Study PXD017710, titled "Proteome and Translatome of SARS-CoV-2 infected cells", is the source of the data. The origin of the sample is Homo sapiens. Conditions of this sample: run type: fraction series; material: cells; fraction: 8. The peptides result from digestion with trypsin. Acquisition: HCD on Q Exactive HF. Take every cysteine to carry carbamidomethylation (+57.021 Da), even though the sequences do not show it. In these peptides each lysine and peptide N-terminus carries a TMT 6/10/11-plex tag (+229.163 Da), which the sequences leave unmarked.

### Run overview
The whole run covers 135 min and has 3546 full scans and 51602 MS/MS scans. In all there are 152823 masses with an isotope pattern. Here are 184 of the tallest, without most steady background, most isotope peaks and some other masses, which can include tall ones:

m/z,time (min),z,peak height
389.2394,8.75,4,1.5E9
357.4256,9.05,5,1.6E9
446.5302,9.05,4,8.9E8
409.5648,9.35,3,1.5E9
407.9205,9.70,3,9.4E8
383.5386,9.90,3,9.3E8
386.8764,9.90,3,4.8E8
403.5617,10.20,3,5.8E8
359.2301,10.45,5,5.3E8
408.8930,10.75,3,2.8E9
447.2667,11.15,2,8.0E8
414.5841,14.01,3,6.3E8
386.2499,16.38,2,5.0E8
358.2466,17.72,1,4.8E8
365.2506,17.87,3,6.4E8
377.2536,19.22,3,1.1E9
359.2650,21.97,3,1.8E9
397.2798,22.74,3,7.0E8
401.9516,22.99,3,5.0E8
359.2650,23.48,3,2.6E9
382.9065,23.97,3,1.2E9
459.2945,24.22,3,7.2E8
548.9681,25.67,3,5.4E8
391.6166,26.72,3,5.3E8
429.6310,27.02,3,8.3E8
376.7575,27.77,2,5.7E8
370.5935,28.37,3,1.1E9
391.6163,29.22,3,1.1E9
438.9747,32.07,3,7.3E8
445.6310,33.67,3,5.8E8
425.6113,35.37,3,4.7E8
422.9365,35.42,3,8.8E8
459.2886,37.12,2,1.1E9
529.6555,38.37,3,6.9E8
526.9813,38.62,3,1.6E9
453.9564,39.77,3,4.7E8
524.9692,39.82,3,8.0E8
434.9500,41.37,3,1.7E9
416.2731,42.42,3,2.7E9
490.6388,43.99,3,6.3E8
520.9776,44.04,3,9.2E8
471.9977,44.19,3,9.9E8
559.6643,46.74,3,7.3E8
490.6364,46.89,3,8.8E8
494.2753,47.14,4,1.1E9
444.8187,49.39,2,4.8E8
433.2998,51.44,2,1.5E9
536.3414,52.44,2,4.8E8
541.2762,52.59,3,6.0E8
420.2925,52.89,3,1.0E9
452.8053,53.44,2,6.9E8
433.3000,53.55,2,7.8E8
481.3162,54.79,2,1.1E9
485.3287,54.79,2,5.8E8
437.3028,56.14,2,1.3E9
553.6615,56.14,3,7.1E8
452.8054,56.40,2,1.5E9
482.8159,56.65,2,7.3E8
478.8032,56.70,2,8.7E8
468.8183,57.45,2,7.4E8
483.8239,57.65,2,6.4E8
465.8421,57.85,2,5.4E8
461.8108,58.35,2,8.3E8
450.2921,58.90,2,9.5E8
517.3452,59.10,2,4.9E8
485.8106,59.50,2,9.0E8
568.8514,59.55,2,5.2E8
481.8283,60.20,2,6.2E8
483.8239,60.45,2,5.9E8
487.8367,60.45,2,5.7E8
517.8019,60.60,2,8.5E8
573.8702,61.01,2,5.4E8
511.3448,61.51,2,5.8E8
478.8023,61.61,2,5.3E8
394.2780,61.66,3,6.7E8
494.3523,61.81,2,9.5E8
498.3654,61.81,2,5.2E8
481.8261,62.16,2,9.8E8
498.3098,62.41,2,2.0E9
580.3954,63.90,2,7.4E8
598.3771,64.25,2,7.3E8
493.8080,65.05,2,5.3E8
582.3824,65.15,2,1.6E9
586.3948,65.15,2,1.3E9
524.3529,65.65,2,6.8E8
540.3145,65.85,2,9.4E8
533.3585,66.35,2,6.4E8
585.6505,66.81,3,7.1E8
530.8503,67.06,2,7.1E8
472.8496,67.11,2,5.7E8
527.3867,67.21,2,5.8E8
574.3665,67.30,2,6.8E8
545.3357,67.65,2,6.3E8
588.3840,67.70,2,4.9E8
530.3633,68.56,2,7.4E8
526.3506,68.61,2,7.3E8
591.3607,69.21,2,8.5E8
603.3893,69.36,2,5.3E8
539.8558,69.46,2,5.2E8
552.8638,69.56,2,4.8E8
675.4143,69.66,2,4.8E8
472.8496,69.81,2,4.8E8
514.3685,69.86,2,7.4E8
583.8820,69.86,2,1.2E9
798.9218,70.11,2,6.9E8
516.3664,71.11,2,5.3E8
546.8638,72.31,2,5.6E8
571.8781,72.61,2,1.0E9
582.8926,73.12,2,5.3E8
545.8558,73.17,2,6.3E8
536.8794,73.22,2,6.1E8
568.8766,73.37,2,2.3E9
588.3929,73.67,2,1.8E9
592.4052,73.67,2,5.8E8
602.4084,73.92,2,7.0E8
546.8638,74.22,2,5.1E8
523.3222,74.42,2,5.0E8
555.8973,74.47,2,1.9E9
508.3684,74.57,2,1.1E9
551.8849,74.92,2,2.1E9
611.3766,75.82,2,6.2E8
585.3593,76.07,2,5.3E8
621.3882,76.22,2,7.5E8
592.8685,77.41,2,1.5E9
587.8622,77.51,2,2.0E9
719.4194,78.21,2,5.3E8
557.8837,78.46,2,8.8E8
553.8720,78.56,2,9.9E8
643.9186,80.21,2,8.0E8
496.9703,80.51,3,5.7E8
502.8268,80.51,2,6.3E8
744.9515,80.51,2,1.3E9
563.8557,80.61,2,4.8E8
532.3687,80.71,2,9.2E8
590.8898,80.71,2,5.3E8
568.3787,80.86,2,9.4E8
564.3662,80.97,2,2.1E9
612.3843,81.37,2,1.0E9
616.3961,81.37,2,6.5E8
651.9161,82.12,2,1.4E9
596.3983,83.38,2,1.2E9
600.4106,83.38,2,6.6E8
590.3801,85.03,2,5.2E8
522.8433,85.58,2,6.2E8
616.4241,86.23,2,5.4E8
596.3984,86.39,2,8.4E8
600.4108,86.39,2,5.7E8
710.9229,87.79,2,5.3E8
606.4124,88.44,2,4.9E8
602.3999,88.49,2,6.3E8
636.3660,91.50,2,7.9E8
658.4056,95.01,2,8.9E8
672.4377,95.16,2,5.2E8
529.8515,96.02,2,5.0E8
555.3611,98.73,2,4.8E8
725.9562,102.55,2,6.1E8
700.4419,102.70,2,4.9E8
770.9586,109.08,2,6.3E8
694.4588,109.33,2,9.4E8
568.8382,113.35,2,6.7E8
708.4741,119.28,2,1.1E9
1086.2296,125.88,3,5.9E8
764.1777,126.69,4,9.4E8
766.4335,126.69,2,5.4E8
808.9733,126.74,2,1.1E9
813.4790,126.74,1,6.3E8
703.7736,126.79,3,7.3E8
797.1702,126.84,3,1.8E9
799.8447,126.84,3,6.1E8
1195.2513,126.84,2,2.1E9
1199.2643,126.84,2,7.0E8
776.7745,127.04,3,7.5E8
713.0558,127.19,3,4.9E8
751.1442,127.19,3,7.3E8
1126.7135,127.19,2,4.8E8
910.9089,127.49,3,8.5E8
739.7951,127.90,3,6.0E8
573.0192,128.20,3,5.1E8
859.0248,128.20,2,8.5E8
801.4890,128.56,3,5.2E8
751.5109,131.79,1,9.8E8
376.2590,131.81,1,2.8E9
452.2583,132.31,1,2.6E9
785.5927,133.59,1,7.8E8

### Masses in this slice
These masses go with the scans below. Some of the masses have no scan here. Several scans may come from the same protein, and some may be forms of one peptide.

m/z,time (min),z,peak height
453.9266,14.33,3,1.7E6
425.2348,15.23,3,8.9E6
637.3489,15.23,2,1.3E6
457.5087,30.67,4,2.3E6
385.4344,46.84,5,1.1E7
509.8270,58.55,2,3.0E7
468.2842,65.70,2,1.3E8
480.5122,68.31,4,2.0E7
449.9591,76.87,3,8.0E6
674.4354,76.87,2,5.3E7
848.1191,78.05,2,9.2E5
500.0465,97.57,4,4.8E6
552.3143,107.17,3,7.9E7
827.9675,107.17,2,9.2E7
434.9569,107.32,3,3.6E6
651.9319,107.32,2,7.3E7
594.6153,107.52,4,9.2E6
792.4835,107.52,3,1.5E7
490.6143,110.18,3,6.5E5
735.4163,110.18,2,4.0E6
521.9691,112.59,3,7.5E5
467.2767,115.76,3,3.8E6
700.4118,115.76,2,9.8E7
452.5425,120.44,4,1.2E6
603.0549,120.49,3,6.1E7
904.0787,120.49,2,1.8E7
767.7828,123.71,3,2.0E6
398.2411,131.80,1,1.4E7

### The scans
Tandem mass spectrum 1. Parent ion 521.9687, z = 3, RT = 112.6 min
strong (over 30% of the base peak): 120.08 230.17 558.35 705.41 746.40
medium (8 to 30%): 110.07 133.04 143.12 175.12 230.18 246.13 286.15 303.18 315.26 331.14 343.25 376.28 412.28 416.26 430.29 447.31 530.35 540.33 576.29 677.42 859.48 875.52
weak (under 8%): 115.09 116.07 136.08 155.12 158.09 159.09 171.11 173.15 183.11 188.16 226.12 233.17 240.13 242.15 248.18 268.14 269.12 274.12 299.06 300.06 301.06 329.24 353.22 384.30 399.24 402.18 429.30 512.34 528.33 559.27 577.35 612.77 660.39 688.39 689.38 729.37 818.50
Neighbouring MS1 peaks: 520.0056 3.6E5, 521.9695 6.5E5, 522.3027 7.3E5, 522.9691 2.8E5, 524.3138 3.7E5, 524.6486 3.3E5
Candidate: ISQFLGICIQR (confidence 0.99)
Ion assignments: {"175.12": "y1", "303.18": "y2", "416.26": "y3", "576.29": "y4", "689.38": "y5", "746.40": "y6", "859.48": "y7", "343.25": "b1", "430.29": "b2", "558.35": "b3", "705.41": "b4", "818.50": "b5", "875.52": "b6", "158.09": "y1-NH3", "286.15": "y2-NH3", "399.24": "y3-NH3", "559.27": "y4-NH3", "729.37": "y6-NH3", "412.28": "b2-H2O", "540.33": "b3-H2O", "688.39": "b4-NH3", "315.26": "a1", "530.35": "a3", "677.42": "a4", "143.12": "internal-LG-CO", "171.11": "internal-LG", "242.15": "internal-IQ", "246.13": "internal-IC-CO", "274.12": "internal-IC", "331.14": "internal-GIC", "402.18": "internal-CIQ", "120.08": "imm(F)", "133.04": "imm(C(cam))", "230.17": "intact tag"}

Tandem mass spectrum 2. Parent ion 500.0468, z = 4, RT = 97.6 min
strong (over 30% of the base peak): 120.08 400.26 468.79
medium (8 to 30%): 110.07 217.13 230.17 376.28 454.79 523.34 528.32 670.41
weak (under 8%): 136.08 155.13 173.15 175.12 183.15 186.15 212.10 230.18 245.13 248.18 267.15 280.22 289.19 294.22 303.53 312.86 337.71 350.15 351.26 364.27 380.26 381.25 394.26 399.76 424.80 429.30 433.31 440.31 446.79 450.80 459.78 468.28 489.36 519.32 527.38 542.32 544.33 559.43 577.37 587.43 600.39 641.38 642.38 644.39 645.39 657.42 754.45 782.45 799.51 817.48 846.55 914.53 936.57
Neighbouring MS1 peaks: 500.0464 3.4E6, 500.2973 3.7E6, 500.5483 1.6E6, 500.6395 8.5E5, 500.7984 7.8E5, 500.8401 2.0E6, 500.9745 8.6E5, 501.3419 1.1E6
Candidate: KPDHFPFFFK (confidence 0.99)
Ion assignments: {"376.28": "y1", "523.34": "y2", "670.41": "y3", "817.48": "y4", "914.53": "y5", "587.43": "b1", "294.22": "b1++", "799.51": "b3", "400.26": "b3++", "936.57": "b4", "468.79": "b4++", "312.86": "b4+++", "542.32": "b5++", "459.78": "b4-H2O++", "559.43": "a1", "217.13": "internal-FP-CO", "245.13": "internal-FP", "350.15": "internal-PDH", "110.07": "imm(H)", "120.08": "imm(F)", "230.17": "intact tag"}

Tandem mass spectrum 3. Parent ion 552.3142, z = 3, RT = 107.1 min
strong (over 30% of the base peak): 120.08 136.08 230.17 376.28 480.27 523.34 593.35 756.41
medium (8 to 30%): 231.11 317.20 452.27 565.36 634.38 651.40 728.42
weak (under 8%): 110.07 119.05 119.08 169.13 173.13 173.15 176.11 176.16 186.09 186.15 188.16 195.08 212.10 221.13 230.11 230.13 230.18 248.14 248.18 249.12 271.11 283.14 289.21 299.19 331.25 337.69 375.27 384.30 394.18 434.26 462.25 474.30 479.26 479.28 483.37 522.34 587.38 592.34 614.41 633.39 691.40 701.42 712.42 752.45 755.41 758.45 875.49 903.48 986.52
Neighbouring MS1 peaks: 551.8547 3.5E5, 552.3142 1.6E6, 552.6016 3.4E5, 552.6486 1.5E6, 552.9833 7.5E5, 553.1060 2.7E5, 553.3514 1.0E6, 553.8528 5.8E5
Candidate: SYLYFTQFK (confidence 0.99)
Ion assignments: {"376.28": "y1", "523.34": "y2", "651.40": "y3", "752.45": "y4", "317.20": "b1", "480.27": "b2", "593.35": "b3", "756.41": "b4", "903.48": "b5", "633.39": "y3-H2O", "634.38": "y3-NH3", "462.25": "b2-H2O", "986.52": "b6-H2O", "289.21": "a1", "452.27": "a2", "565.36": "a3", "728.42": "a4", "875.49": "a5", "212.10": "internal-TQ-H2O", "221.13": "internal-FT-CO", "230.11": "internal-TQ", "231.11": "internal-FT-H2O", "249.12": "internal-FT", "120.08": "imm(F)", "136.08": "imm(Y)", "230.17": "intact tag"}

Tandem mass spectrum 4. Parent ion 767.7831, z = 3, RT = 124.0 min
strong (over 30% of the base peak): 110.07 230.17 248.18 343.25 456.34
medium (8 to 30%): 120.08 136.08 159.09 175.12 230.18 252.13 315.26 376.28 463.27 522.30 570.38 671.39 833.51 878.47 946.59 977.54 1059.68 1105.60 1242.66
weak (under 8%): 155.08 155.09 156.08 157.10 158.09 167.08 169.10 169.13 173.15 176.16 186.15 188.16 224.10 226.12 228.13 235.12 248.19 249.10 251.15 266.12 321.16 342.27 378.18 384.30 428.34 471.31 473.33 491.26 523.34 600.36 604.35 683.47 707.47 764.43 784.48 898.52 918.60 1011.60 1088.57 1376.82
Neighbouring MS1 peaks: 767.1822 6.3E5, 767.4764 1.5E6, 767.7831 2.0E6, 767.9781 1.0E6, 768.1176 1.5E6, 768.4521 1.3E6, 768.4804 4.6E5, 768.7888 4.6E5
Candidate: IIPPGS[Dehydrated]GIIHQVNLEYLAR (confidence 0.85)
Ion assignments: {"175.12": "y1", "522.30": "y4", "764.43": "y6", "878.47": "y7", "977.54": "y8", "1105.60": "y9", "1242.66": "y10", "343.25": "b1", "456.34": "b2", "707.47": "b5", "833.51": "b7", "946.59": "b8", "1059.68": "b9", "158.09": "y1-NH3", "1088.57": "y9-NH3", "315.26": "a1", "428.34": "a2", "918.60": "a8", "155.08": "internal-PG", "224.10": "internal-PGS[Dehydrated]", "228.13": "internal-QV", "251.15": "internal-IH", "252.13": "internal-PPG", "266.12": "internal-HQ", "321.16": "internal-PPGS[Dehydrated]", "378.18": "internal-PPGS[Dehydrated]G", "491.26": "internal-PPGS[Dehydrated]GI", "110.07": "imm(H)", "136.08": "imm(Y)", "230.17": "intact tag"}

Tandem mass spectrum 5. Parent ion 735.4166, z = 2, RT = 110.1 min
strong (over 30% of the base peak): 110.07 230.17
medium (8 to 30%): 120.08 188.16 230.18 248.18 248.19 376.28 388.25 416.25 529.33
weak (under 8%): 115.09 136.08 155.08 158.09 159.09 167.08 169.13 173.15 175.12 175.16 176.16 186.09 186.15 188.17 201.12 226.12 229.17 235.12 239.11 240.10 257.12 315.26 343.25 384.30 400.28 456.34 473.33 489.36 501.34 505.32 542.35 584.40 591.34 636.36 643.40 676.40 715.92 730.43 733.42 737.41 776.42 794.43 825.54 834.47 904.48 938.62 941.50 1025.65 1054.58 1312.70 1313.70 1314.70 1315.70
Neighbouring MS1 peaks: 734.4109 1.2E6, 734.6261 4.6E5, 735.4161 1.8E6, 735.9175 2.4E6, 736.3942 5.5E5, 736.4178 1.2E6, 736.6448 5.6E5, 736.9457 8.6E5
Candidate: WLFGTMEK (confidence 0.99)
Ion assignments: {"376.28": "y1", "505.32": "y2", "636.36": "y3", "737.41": "y4", "794.43": "y5", "941.50": "y6", "1054.58": "y7", "416.25": "b1", "529.33": "b2", "676.40": "b3", "733.42": "b4", "834.47": "b5", "776.42": "y5-H2O", "388.25": "a1", "501.34": "a2", "120.08": "imm(F)", "159.09": "imm(W)", "230.17": "intact tag"}

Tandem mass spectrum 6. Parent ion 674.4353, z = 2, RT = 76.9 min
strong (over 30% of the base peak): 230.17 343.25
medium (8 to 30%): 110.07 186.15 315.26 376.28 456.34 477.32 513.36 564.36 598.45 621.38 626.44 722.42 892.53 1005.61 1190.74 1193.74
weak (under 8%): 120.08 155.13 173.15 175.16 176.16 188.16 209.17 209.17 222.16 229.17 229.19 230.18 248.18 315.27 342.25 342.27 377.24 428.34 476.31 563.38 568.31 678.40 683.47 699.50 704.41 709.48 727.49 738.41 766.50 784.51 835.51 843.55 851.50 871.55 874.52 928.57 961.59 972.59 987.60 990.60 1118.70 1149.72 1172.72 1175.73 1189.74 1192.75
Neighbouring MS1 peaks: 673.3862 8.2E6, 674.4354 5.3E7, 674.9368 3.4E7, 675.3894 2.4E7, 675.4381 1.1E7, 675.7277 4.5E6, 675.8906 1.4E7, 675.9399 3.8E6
Candidate: LLGLTGSTK (confidence 0.99)
Ion assignments: {"376.28": "y1", "477.32": "y2", "564.36": "y3", "621.38": "y4", "722.42": "y5", "835.51": "y6", "892.53": "y7", "1005.61": "y8", "343.25": "b1", "456.34": "b2", "513.36": "b3", "626.44": "b4", "727.49": "b5", "784.51": "b6", "871.55": "b7", "972.59": "b8", "704.41": "y5-H2O", "874.52": "y7-H2O", "987.60": "y8-H2O", "709.48": "b5-H2O", "766.50": "b6-H2O", "315.26": "a1", "428.34": "a2", "598.45": "a4", "699.50": "a5", "843.55": "a7", "230.17": "intact tag"}

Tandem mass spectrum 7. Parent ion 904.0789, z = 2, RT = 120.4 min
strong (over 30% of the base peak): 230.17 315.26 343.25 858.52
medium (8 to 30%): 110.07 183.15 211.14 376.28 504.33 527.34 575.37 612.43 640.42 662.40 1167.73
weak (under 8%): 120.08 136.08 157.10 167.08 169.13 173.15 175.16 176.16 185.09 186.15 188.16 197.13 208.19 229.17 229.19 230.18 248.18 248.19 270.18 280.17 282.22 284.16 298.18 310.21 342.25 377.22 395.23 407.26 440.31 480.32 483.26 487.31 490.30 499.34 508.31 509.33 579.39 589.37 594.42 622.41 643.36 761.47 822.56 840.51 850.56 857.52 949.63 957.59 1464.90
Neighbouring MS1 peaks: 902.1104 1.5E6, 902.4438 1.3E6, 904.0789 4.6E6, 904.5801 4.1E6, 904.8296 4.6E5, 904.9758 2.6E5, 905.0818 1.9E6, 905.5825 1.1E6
Candidate: LPSIPLVPVSAQK (confidence 0.99)
Ion assignments: {"376.28": "y1", "504.33": "y2", "575.37": "y3", "662.40": "y4", "761.47": "y5", "858.52": "y6", "957.59": "y7", "1167.73": "y9", "1464.90": "y12", "343.25": "b1", "440.31": "b2", "527.34": "b3", "640.42": "b4", "850.56": "b6", "949.63": "b7", "487.31": "y2-NH3", "840.51": "y6-H2O", "509.33": "b3-H2O", "622.41": "b4-H2O", "315.26": "a1", "499.34": "a3", "612.43": "a4", "822.56": "a6", "157.10": "internal-PS-CO", "167.08": "internal-PS-H2O", "169.13": "internal-VP-CO", "183.15": "internal-IP-CO", "185.09": "internal-PS", "197.13": "internal-VP", "211.14": "internal-IP", "280.17": "internal-PSI-H2O", "284.16": "internal-PVS", "298.18": "internal-PSI", "310.21": "internal-PLV", "395.23": "internal-PSIP", "407.26": "internal-PLVP", "483.26": "internal-PVSAQ", "508.31": "internal-PSIPL", "230.17": "intact tag"}

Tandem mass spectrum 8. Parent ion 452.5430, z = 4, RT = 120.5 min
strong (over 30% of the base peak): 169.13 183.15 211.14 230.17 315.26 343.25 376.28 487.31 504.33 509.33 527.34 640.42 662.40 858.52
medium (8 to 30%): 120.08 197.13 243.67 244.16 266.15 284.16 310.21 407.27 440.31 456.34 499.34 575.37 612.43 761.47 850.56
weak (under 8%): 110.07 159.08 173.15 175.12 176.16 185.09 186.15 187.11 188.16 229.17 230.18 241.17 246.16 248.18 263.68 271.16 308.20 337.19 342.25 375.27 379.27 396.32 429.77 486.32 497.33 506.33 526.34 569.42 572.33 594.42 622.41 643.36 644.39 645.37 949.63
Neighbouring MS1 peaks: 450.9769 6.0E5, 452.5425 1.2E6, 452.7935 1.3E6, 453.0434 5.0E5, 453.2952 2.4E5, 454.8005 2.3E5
The same neutral mass as scan 7, in a different charge state and at about the same time. Recurring here: that scan's b6, b7, y1, y2, y3, y4, y5 and y6.
Candidate: LPSIPLVPVSAQK (confidence 0.99)
Ion assignments: {"376.28": "y1", "504.33": "y2", "575.37": "y3", "662.40": "y4", "761.47": "y5", "858.52": "y6", "429.77": "y6++", "343.25": "b1", "440.31": "b2", "527.34": "b3", "640.42": "b4", "850.56": "b6", "949.63": "b7", "486.32": "y2-H2O", "487.31": "y2-NH3", "244.16": "y2-NH3++", "644.39": "y4-H2O", "645.37": "y4-NH3", "509.33": "b3-H2O", "622.41": "b4-H2O", "315.26": "a1", "499.34": "a3", "612.43": "a4", "159.08": "internal-SA", "169.13": "internal-VP-CO", "183.15": "internal-IP-CO", "185.09": "internal-PS", "187.11": "internal-VS", "197.13": "internal-VP", "211.14": "internal-IP", "266.15": "internal-PVS-H2O", "284.16": "internal-PVS", "310.21": "internal-PLV", "407.27": "internal-PLVP", "506.33": "internal-PLVPV", "230.17": "intact tag"}

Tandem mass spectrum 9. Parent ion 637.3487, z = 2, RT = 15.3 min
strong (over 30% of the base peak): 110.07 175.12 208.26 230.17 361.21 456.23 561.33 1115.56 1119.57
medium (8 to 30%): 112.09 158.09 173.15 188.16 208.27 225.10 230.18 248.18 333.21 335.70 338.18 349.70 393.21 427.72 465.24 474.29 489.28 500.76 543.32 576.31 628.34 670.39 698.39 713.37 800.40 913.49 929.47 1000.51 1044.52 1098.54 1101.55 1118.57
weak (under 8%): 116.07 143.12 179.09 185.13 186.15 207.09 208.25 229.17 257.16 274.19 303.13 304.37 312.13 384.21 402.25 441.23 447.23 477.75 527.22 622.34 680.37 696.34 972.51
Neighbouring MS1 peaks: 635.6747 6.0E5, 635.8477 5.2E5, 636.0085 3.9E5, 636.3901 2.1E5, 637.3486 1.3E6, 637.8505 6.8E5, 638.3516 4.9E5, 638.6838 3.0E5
Candidate: MLSHSSGAVR (confidence 0.99)
Ion assignments: {"175.12": "y1", "274.19": "y2", "402.25": "y4", "489.28": "y5", "576.31": "y6", "713.37": "y7", "800.40": "y8", "913.49": "y9", "361.21": "b1", "474.29": "b2", "561.33": "b3", "698.39": "b4", "393.21": "b5++", "929.47": "b7", "465.24": "b7++", "1000.51": "b8", "500.76": "b8++", "158.09": "y1-NH3", "257.16": "y2-NH3", "696.34": "y7-NH3", "543.32": "b3-H2O", "680.37": "b4-H2O", "384.21": "b5-H2O++", "427.72": "b6-H2O++", "456.23": "b7-H2O++", "333.21": "a1", "670.39": "a4", "972.51": "a8", "628.34": "p-H2O++", "207.09": "internal-SH-H2O", "225.10": "internal-SH", "303.13": "internal-SSGA", "312.13": "internal-SHS", "338.18": "internal-LSH", "110.07": "imm(H)", "112.09": "imm(R-NH3)", "230.17": "intact tag"}

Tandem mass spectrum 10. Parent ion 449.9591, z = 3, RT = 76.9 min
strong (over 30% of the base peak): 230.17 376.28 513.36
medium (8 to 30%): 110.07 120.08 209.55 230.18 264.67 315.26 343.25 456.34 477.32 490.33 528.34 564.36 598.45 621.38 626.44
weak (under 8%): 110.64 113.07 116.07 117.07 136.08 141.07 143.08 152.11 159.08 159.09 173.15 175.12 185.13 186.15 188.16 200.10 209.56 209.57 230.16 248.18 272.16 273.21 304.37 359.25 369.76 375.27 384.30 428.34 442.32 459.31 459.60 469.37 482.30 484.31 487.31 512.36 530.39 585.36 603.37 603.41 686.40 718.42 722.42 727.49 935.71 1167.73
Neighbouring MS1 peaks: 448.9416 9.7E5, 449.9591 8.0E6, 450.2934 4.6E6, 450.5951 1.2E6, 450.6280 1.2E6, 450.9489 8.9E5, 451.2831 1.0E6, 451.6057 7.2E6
The same neutral mass as scan 6, in a different charge state and at about the same time. Shared peaks include that scan's b3, b4, b5, y1, y2, y3, y4 and y5.
Candidate: LLGLTGSTK (confidence 0.99)
Ion assignments: {"376.28": "y1", "477.32": "y2", "564.36": "y3", "621.38": "y4", "722.42": "y5", "343.25": "b1", "456.34": "b2", "513.36": "b3", "626.44": "b4", "727.49": "b5", "359.25": "y1-NH3", "459.31": "y2-H2O", "230.16": "y2-H2O++", "603.37": "y4-H2O", "315.26": "a1", "428.34": "a2", "598.45": "a4", "141.07": "internal-TG-H2O", "159.08": "internal-TG", "272.16": "internal-GLT", "230.17": "intact tag"}

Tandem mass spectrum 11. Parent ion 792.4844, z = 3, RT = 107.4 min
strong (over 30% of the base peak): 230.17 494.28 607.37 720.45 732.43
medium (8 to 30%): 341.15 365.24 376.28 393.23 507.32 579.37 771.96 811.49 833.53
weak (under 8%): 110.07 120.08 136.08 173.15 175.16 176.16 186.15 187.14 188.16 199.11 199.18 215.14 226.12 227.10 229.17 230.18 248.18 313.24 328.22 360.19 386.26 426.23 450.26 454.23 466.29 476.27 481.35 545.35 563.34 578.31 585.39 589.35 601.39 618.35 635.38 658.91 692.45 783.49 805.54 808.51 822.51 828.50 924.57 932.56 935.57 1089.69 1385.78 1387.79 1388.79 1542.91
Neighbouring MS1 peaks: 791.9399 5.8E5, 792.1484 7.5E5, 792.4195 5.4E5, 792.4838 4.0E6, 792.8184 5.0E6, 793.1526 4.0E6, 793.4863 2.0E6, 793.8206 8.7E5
Candidate: YTIIIPENLKPQMK (confidence 0.99)
Ion assignments: {"376.28": "y1", "507.32": "y2", "635.38": "y3", "732.43": "y4", "1089.69": "y5", "545.35": "y5++", "658.91": "y7++", "1542.91": "y9", "771.96": "y9++", "828.50": "y10++", "393.23": "b1", "494.28": "b2", "607.37": "b3", "720.45": "b4", "833.53": "b5", "822.51": "b10++", "618.35": "y3-NH3", "476.27": "b2-H2O", "589.35": "b3-H2O", "365.24": "a1", "466.29": "a2", "579.37": "a3", "692.45": "a4", "805.54": "a5", "187.14": "internal-TI-CO", "199.11": "internal-PE-CO", "215.14": "internal-TI", "226.12": "internal-PQ", "227.10": "internal-PE", "328.22": "internal-TII", "341.15": "internal-PEN", "454.23": "internal-IPEN", "585.39": "internal-NLK", "811.49": "internal-PENLK", "136.08": "imm(Y)", "230.17": "intact tag"}

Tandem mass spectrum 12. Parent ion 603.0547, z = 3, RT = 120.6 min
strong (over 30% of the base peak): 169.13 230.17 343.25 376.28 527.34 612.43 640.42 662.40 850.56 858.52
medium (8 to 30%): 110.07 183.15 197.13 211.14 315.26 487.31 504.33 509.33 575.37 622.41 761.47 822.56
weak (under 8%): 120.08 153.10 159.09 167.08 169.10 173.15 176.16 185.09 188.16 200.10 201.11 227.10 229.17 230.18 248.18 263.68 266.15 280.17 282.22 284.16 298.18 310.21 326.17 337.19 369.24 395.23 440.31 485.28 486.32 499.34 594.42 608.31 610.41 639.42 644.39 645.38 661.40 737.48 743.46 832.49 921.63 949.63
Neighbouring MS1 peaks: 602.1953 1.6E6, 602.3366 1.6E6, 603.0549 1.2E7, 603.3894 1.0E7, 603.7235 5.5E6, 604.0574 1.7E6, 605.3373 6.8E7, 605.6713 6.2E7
The same neutral mass as scan 8, in a different charge state and at about the same time. Shared peaks include that scan's b6, b7, y1, y2, y3, y4, y5 and y6.
Candidate: LPSIPLVPVSAQK (confidence 0.99)
Ion assignments: {"376.28": "y1", "504.33": "y2", "575.37": "y3", "662.40": "y4", "761.47": "y5", "858.52": "y6", "343.25": "b1", "440.31": "b2", "527.34": "b3", "640.42": "b4", "737.48": "b5", "850.56": "b6", "949.63": "b7", "486.32": "y2-H2O", "487.31": "y2-NH3", "644.39": "y4-H2O", "645.38": "y4-NH3", "743.46": "y5-H2O", "509.33": "b3-H2O", "622.41": "b4-H2O", "315.26": "a1", "499.34": "a3", "612.43": "a4", "822.56": "a6", "921.63": "a7", "167.08": "internal-PS-H2O", "169.13": "internal-VP-CO", "183.15": "internal-IP-CO", "185.09": "internal-PS", "197.13": "internal-VP", "200.10": "internal-AQ", "211.14": "internal-IP", "266.15": "internal-PVS-H2O", "280.17": "internal-PSI-H2O", "284.16": "internal-PVS", "298.18": "internal-PSI", "310.21": "internal-PLV", "395.23": "internal-PSIP", "230.17": "intact tag"}

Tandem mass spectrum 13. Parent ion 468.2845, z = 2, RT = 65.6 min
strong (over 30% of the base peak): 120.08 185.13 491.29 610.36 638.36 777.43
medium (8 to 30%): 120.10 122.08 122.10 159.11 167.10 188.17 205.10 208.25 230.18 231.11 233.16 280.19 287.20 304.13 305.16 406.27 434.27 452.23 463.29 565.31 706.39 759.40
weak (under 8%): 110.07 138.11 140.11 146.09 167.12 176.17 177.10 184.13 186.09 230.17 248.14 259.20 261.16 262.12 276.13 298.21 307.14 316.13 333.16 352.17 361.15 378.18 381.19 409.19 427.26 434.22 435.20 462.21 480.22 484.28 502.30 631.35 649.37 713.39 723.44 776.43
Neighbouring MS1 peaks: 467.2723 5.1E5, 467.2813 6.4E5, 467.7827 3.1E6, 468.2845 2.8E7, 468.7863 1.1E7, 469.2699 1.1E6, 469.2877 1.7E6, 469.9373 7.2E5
Candidate: unidentified

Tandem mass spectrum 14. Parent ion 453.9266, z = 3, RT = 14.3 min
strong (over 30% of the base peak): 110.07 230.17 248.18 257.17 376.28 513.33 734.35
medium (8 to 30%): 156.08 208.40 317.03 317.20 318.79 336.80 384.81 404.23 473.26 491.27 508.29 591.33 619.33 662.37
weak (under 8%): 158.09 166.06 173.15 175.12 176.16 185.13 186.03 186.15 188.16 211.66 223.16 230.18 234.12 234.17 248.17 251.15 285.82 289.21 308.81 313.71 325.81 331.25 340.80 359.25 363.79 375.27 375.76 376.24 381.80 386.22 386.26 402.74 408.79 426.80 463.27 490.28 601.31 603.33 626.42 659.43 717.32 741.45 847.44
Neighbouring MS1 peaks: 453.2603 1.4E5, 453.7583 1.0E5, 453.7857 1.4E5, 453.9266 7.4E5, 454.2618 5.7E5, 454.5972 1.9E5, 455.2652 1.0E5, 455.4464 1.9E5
Candidate: SSSQDLHK (confidence 0.99)
Ion assignments: {"376.28": "y1", "513.33": "y2", "257.17": "y2++", "626.42": "y3", "313.71": "y3++", "741.45": "y4", "317.20": "b1", "404.23": "b2", "491.27": "b3", "619.33": "b4", "734.35": "b5", "847.44": "b6", "359.25": "y1-NH3", "386.22": "b2-H2O", "473.26": "b3-H2O", "601.31": "b4-H2O", "717.32": "b5-NH3", "289.21": "a1", "376.24": "a2", "463.27": "a3", "591.33": "a4", "223.16": "internal-LH-CO", "251.15": "internal-LH", "110.07": "imm(H)", "230.17": "intact tag"}

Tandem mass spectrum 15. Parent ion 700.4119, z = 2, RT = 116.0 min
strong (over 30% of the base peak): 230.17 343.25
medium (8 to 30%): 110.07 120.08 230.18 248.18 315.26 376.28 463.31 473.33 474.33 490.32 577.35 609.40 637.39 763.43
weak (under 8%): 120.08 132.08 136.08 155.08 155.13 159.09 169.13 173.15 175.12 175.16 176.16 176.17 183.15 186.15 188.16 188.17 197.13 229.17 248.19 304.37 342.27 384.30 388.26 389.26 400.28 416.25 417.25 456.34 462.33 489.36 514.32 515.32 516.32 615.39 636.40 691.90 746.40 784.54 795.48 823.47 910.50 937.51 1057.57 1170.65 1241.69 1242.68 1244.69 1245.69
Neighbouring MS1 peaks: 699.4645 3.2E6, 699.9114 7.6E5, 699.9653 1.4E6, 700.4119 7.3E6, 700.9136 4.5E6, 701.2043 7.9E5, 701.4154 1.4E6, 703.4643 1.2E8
Candidate: LFFWNSK (confidence 0.99)
Ion assignments: {"376.28": "y1", "463.31": "y2", "577.35": "y3", "763.43": "y4", "910.50": "y5", "1057.57": "y6", "343.25": "b1", "490.32": "b2", "637.39": "b3", "823.47": "b4", "937.51": "b5", "746.40": "y4-NH3", "315.26": "a1", "462.33": "a2", "609.40": "a3", "795.48": "a4", "691.90": "p-NH3++", "120.08": "imm(F)", "159.09": "imm(W)", "230.17": "intact tag"}

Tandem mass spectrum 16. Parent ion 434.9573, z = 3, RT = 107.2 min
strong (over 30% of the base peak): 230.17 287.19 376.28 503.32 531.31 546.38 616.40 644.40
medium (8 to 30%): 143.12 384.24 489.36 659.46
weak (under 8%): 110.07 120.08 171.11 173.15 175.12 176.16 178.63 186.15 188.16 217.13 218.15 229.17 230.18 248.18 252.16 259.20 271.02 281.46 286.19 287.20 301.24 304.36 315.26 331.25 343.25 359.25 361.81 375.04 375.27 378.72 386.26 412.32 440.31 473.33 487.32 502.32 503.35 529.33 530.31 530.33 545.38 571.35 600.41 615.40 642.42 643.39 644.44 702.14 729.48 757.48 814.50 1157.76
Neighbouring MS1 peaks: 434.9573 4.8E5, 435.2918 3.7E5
Candidate: GPFLLGIK (confidence 0.99)
Ion assignments: {"376.28": "y1", "489.36": "y2", "546.38": "y3", "659.46": "y4", "287.19": "b1", "384.24": "b2", "531.31": "b3", "644.40": "b4", "757.48": "b5", "814.50": "b6", "359.25": "y1-NH3", "259.20": "a1", "503.32": "a3", "616.40": "a4", "729.48": "a5", "143.12": "internal-LG-CO", "171.11": "internal-LG", "120.08": "imm(F)", "230.17": "intact tag"}

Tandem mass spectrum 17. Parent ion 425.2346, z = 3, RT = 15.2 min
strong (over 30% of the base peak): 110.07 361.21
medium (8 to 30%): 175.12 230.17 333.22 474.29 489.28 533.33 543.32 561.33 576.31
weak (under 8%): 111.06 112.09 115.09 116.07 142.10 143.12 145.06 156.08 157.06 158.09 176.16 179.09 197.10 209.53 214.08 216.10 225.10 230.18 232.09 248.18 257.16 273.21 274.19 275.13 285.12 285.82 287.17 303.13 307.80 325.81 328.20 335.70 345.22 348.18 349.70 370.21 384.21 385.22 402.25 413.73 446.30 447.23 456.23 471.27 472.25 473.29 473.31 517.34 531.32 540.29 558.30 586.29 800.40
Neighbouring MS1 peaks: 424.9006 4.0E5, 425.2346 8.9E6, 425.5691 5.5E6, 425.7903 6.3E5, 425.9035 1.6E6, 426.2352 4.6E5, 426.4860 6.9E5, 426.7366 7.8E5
The same neutral mass as scan 9, at another charge and at about the same time. Shared peaks include scan 9's b2, b3, y1, y2, y4, y5, y6 and y8.
Candidate: MLSHSSGAVR (confidence 0.99)
Ion assignments: {"175.12": "y1", "274.19": "y2", "345.22": "y3", "402.25": "y4", "489.28": "y5", "576.31": "y6", "800.40": "y8", "361.21": "b1", "474.29": "b2", "561.33": "b3", "349.70": "b4++", "158.09": "y1-NH3", "257.16": "y2-NH3", "328.20": "y3-NH3", "385.22": "y4-NH3", "471.27": "y5-H2O", "472.25": "y5-NH3", "558.30": "y6-H2O", "348.18": "y7-H2O++", "543.32": "b3-H2O", "384.21": "b5-H2O++", "456.23": "b7-H2O++", "333.22": "a1", "446.30": "a2", "533.33": "a3", "145.06": "internal-SG", "197.10": "internal-SH-CO", "214.08": "internal-SSG-H2O", "216.10": "internal-SGA", "225.10": "internal-SH", "232.09": "internal-SSG", "303.13": "internal-SSGA", "110.07": "imm(H)", "112.09": "imm(R-NH3)", "230.17": "intact tag"}

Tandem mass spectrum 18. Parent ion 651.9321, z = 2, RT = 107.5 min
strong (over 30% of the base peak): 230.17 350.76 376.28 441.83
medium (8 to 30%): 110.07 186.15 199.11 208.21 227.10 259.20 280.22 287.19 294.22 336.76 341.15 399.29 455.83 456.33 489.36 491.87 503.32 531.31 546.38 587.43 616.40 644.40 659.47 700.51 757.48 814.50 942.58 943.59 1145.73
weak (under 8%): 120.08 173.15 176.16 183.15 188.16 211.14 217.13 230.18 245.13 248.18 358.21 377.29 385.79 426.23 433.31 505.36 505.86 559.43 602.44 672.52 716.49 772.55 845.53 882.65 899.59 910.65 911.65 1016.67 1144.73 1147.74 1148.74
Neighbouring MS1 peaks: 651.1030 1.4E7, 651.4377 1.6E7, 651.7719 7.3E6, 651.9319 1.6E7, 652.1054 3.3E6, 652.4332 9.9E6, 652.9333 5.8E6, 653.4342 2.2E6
The same neutral mass as scan 16, in a different charge state and at about the same time. Recurring here: scan 16's b3, b4, b5, b6, y1, y2, y3 and y4.
Candidate: GPFLLGIK (confidence 0.99)
Ion assignments: {"376.28": "y1", "489.36": "y2", "546.38": "y3", "659.47": "y4", "772.55": "y5", "1016.67": "y7", "287.19": "b1", "531.31": "b3", "644.40": "b4", "757.48": "b5", "814.50": "b6", "259.20": "a1", "503.32": "a3", "616.40": "a4", "358.21": "internal-PFL", "120.08": "imm(F)", "230.17": "intact tag"}

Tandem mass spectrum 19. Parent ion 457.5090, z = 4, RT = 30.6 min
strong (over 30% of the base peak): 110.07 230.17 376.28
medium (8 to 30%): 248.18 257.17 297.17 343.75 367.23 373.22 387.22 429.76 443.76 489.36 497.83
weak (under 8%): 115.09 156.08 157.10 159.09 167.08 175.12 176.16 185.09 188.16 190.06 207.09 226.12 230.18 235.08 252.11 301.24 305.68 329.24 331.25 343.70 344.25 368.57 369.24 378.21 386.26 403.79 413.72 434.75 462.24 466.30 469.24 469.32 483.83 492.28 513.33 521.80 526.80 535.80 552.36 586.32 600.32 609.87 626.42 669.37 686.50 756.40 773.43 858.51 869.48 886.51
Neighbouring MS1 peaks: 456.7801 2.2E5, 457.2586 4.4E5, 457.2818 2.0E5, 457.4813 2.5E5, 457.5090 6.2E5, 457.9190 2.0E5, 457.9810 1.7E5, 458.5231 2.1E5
Candidate: RWNSLPSENHK picked at isotope +1 (confidence 0.99)
Ion assignments: {"376.28": "y1", "513.33": "y2", "257.17": "y2++", "343.70": "b3++", "773.43": "b4", "387.22": "b4++", "886.51": "b5", "443.76": "b5++", "492.28": "b6++", "535.80": "b7++", "600.32": "b8++", "305.68": "y3-NH3++", "413.72": "y5-NH3++", "462.24": "y6-NH3++", "669.37": "b3-NH3", "756.40": "b4-NH3", "378.21": "b4-H2O++", "869.48": "b5-NH3", "434.75": "b5-H2O++", "526.80": "b7-H2O++", "858.51": "a5", "157.10": "internal-PS-CO", "167.08": "internal-PS-H2O", "185.09": "internal-PS", "252.11": "internal-NH", "110.07": "imm(H)", "159.09": "imm(W)", "230.17": "intact tag"}

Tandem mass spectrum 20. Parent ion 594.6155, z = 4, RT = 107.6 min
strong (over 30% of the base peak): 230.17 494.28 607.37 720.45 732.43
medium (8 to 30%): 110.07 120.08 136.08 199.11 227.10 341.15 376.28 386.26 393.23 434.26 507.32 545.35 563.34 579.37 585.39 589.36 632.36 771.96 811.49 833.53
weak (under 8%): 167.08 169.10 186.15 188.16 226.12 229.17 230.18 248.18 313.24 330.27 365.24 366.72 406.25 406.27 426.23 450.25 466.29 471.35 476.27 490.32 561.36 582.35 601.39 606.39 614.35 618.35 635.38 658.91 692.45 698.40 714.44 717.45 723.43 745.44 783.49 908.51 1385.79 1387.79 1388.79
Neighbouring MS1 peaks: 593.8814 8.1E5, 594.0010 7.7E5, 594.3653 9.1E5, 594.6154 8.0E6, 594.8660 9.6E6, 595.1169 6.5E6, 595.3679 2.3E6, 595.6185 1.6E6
Same neutral mass as scan 11, in a different charge state and at about the same time. Recurring here: scan 11's b5, y1, y2, y3, y4, y5++, y7++ and y9++.
Candidate: YTIIIPENLKPQMK (confidence 0.99)
Ion assignments: {"376.28": "y1", "507.32": "y2", "635.38": "y3", "732.43": "y4", "366.72": "y4++", "545.35": "y5++", "658.91": "y7++", "723.43": "y8++", "771.96": "y9++", "393.23": "b1", "494.28": "b2", "607.37": "b3", "720.45": "b4", "833.53": "b5", "618.35": "y3-NH3", "476.27": "b2-H2O", "589.36": "b3-H2O", "365.24": "a1", "466.29": "a2", "579.37": "a3", "692.45": "a4", "199.11": "internal-PE-CO", "226.12": "internal-PQ", "227.10": "internal-PE", "341.15": "internal-PEN", "471.35": "internal-LK", "585.39": "internal-NLK", "714.44": "internal-ENLK", "811.49": "internal-PENLK", "136.08": "imm(Y)", "230.17": "intact tag"}

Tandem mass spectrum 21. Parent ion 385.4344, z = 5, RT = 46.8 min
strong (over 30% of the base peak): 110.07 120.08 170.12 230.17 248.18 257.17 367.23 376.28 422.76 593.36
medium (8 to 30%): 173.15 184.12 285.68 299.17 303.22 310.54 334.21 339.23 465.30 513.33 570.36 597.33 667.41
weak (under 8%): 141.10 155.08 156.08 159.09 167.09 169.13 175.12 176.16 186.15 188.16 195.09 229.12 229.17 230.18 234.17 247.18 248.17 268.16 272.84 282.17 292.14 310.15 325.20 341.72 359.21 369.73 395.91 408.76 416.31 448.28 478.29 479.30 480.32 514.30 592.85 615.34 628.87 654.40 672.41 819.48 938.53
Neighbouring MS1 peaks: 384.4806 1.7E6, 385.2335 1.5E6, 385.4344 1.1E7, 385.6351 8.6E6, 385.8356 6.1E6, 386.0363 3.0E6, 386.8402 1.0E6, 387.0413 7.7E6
Candidate: unidentified

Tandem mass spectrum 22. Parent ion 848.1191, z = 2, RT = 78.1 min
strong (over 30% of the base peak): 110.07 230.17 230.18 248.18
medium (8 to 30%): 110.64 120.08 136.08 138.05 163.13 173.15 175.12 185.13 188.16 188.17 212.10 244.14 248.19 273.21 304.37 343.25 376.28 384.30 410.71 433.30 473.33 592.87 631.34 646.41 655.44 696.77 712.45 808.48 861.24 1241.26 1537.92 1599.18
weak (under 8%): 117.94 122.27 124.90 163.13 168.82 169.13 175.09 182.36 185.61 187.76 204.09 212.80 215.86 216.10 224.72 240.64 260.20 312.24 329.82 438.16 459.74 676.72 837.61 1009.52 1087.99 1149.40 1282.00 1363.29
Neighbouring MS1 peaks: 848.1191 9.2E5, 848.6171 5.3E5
Candidate: unknown

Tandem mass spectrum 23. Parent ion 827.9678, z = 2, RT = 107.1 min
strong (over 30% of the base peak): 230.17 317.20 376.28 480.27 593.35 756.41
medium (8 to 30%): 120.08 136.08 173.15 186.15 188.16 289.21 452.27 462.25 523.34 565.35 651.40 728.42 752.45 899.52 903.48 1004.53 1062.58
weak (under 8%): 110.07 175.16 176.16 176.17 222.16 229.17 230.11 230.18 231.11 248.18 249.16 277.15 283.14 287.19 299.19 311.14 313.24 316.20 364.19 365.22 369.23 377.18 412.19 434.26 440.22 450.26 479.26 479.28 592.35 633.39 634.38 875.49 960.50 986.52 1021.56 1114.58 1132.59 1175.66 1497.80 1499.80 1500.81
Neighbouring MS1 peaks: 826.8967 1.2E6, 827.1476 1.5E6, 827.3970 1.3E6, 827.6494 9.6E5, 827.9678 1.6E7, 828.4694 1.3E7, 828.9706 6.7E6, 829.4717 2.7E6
Same neutral mass as scan 3, at another charge and at about the same time. Shared peaks include scan 3's b2, b3, b4, b5, y1, y2, y3 and y4.
Candidate: SYLYFTQFK (confidence 0.99)
Ion assignments: {"376.28": "y1", "523.34": "y2", "651.40": "y3", "752.45": "y4", "899.52": "y5", "1062.58": "y6", "1175.66": "y7", "317.20": "b1", "480.27": "b2", "593.35": "b3", "756.41": "b4", "903.48": "b5", "1004.53": "b6", "1132.59": "b7", "633.39": "y3-H2O", "634.38": "y3-NH3", "462.25": "b2-H2O", "986.52": "b6-H2O", "1114.58": "b7-H2O", "289.21": "a1", "452.27": "a2", "565.35": "a3", "728.42": "a4", "875.49": "a5", "230.11": "internal-TQ", "249.16": "internal-YL-CO", "277.15": "internal-YL", "283.14": "internal-YF-CO", "311.14": "internal-YF", "377.18": "internal-FTQ", "412.19": "internal-YFT", "440.22": "internal-YLY", "120.08": "imm(F)", "136.08": "imm(Y)", "230.17": "intact tag"}

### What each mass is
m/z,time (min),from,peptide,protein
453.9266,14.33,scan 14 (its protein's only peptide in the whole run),SSSQDLHK,SETDB1 (rests on one peptide)
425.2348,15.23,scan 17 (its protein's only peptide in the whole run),MLSHSSGAVR,FAM234A (rests on one peptide)
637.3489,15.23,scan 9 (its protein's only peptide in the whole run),MLSHSSGAVR,FAM234A (rests on one peptide)
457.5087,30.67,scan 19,RWNSLPSENHK picked at isotope +1,TOMM34
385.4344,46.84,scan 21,unknown,-
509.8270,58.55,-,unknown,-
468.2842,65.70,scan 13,unknown,-
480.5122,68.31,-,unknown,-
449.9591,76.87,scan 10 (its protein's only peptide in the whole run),LLGLTGSTK,SCO2 (rests on one peptide)
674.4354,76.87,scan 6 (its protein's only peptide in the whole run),LLGLTGSTK,SCO2 (rests on one peptide)
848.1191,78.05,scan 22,unknown,-
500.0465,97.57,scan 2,KPDHFPFFFK,AQR
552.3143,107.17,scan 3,SYLYFTQFK,MYDGF
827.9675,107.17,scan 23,SYLYFTQFK,MYDGF
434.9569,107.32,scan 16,GPFLLGIK,ACO1
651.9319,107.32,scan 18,GPFLLGIK,ACO1
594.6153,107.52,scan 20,YTIIIPENLKPQMK,ACO1
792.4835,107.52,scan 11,YTIIIPENLKPQMK,ACO1
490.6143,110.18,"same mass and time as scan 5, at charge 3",WLFGTMEK,CHKA
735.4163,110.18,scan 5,WLFGTMEK,CHKA
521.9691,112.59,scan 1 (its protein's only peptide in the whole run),ISQFLGICIQR,MRPL19 (rests on one peptide)
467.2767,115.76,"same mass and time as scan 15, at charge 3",LFFWNSK,ACO1
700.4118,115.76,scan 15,LFFWNSK,ACO1
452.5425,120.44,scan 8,LPSIPLVPVSAQK,TOMM34
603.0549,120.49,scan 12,LPSIPLVPVSAQK,TOMM34
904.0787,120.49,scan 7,LPSIPLVPVSAQK,TOMM34
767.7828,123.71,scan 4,IIPPGS[Dehydrated]GIIHQVNLEYLAR,ACO1
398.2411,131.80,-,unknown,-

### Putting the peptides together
- Scans 4, 11, 15, 16, 18 and 20: 4 peptides of Cytoplasmic aconitate hydratase (ACO1, P21399). These scans cover residues 169-187, 633-639, 786-793 and 835-848 of its 889 residues.
- Scans 7, 8, 12 and 19: 2 peptides of Mitochondrial import receptor subunit TOM34 (TOMM34, Q15785). These scans cover residues 144-167 of its 309 residues.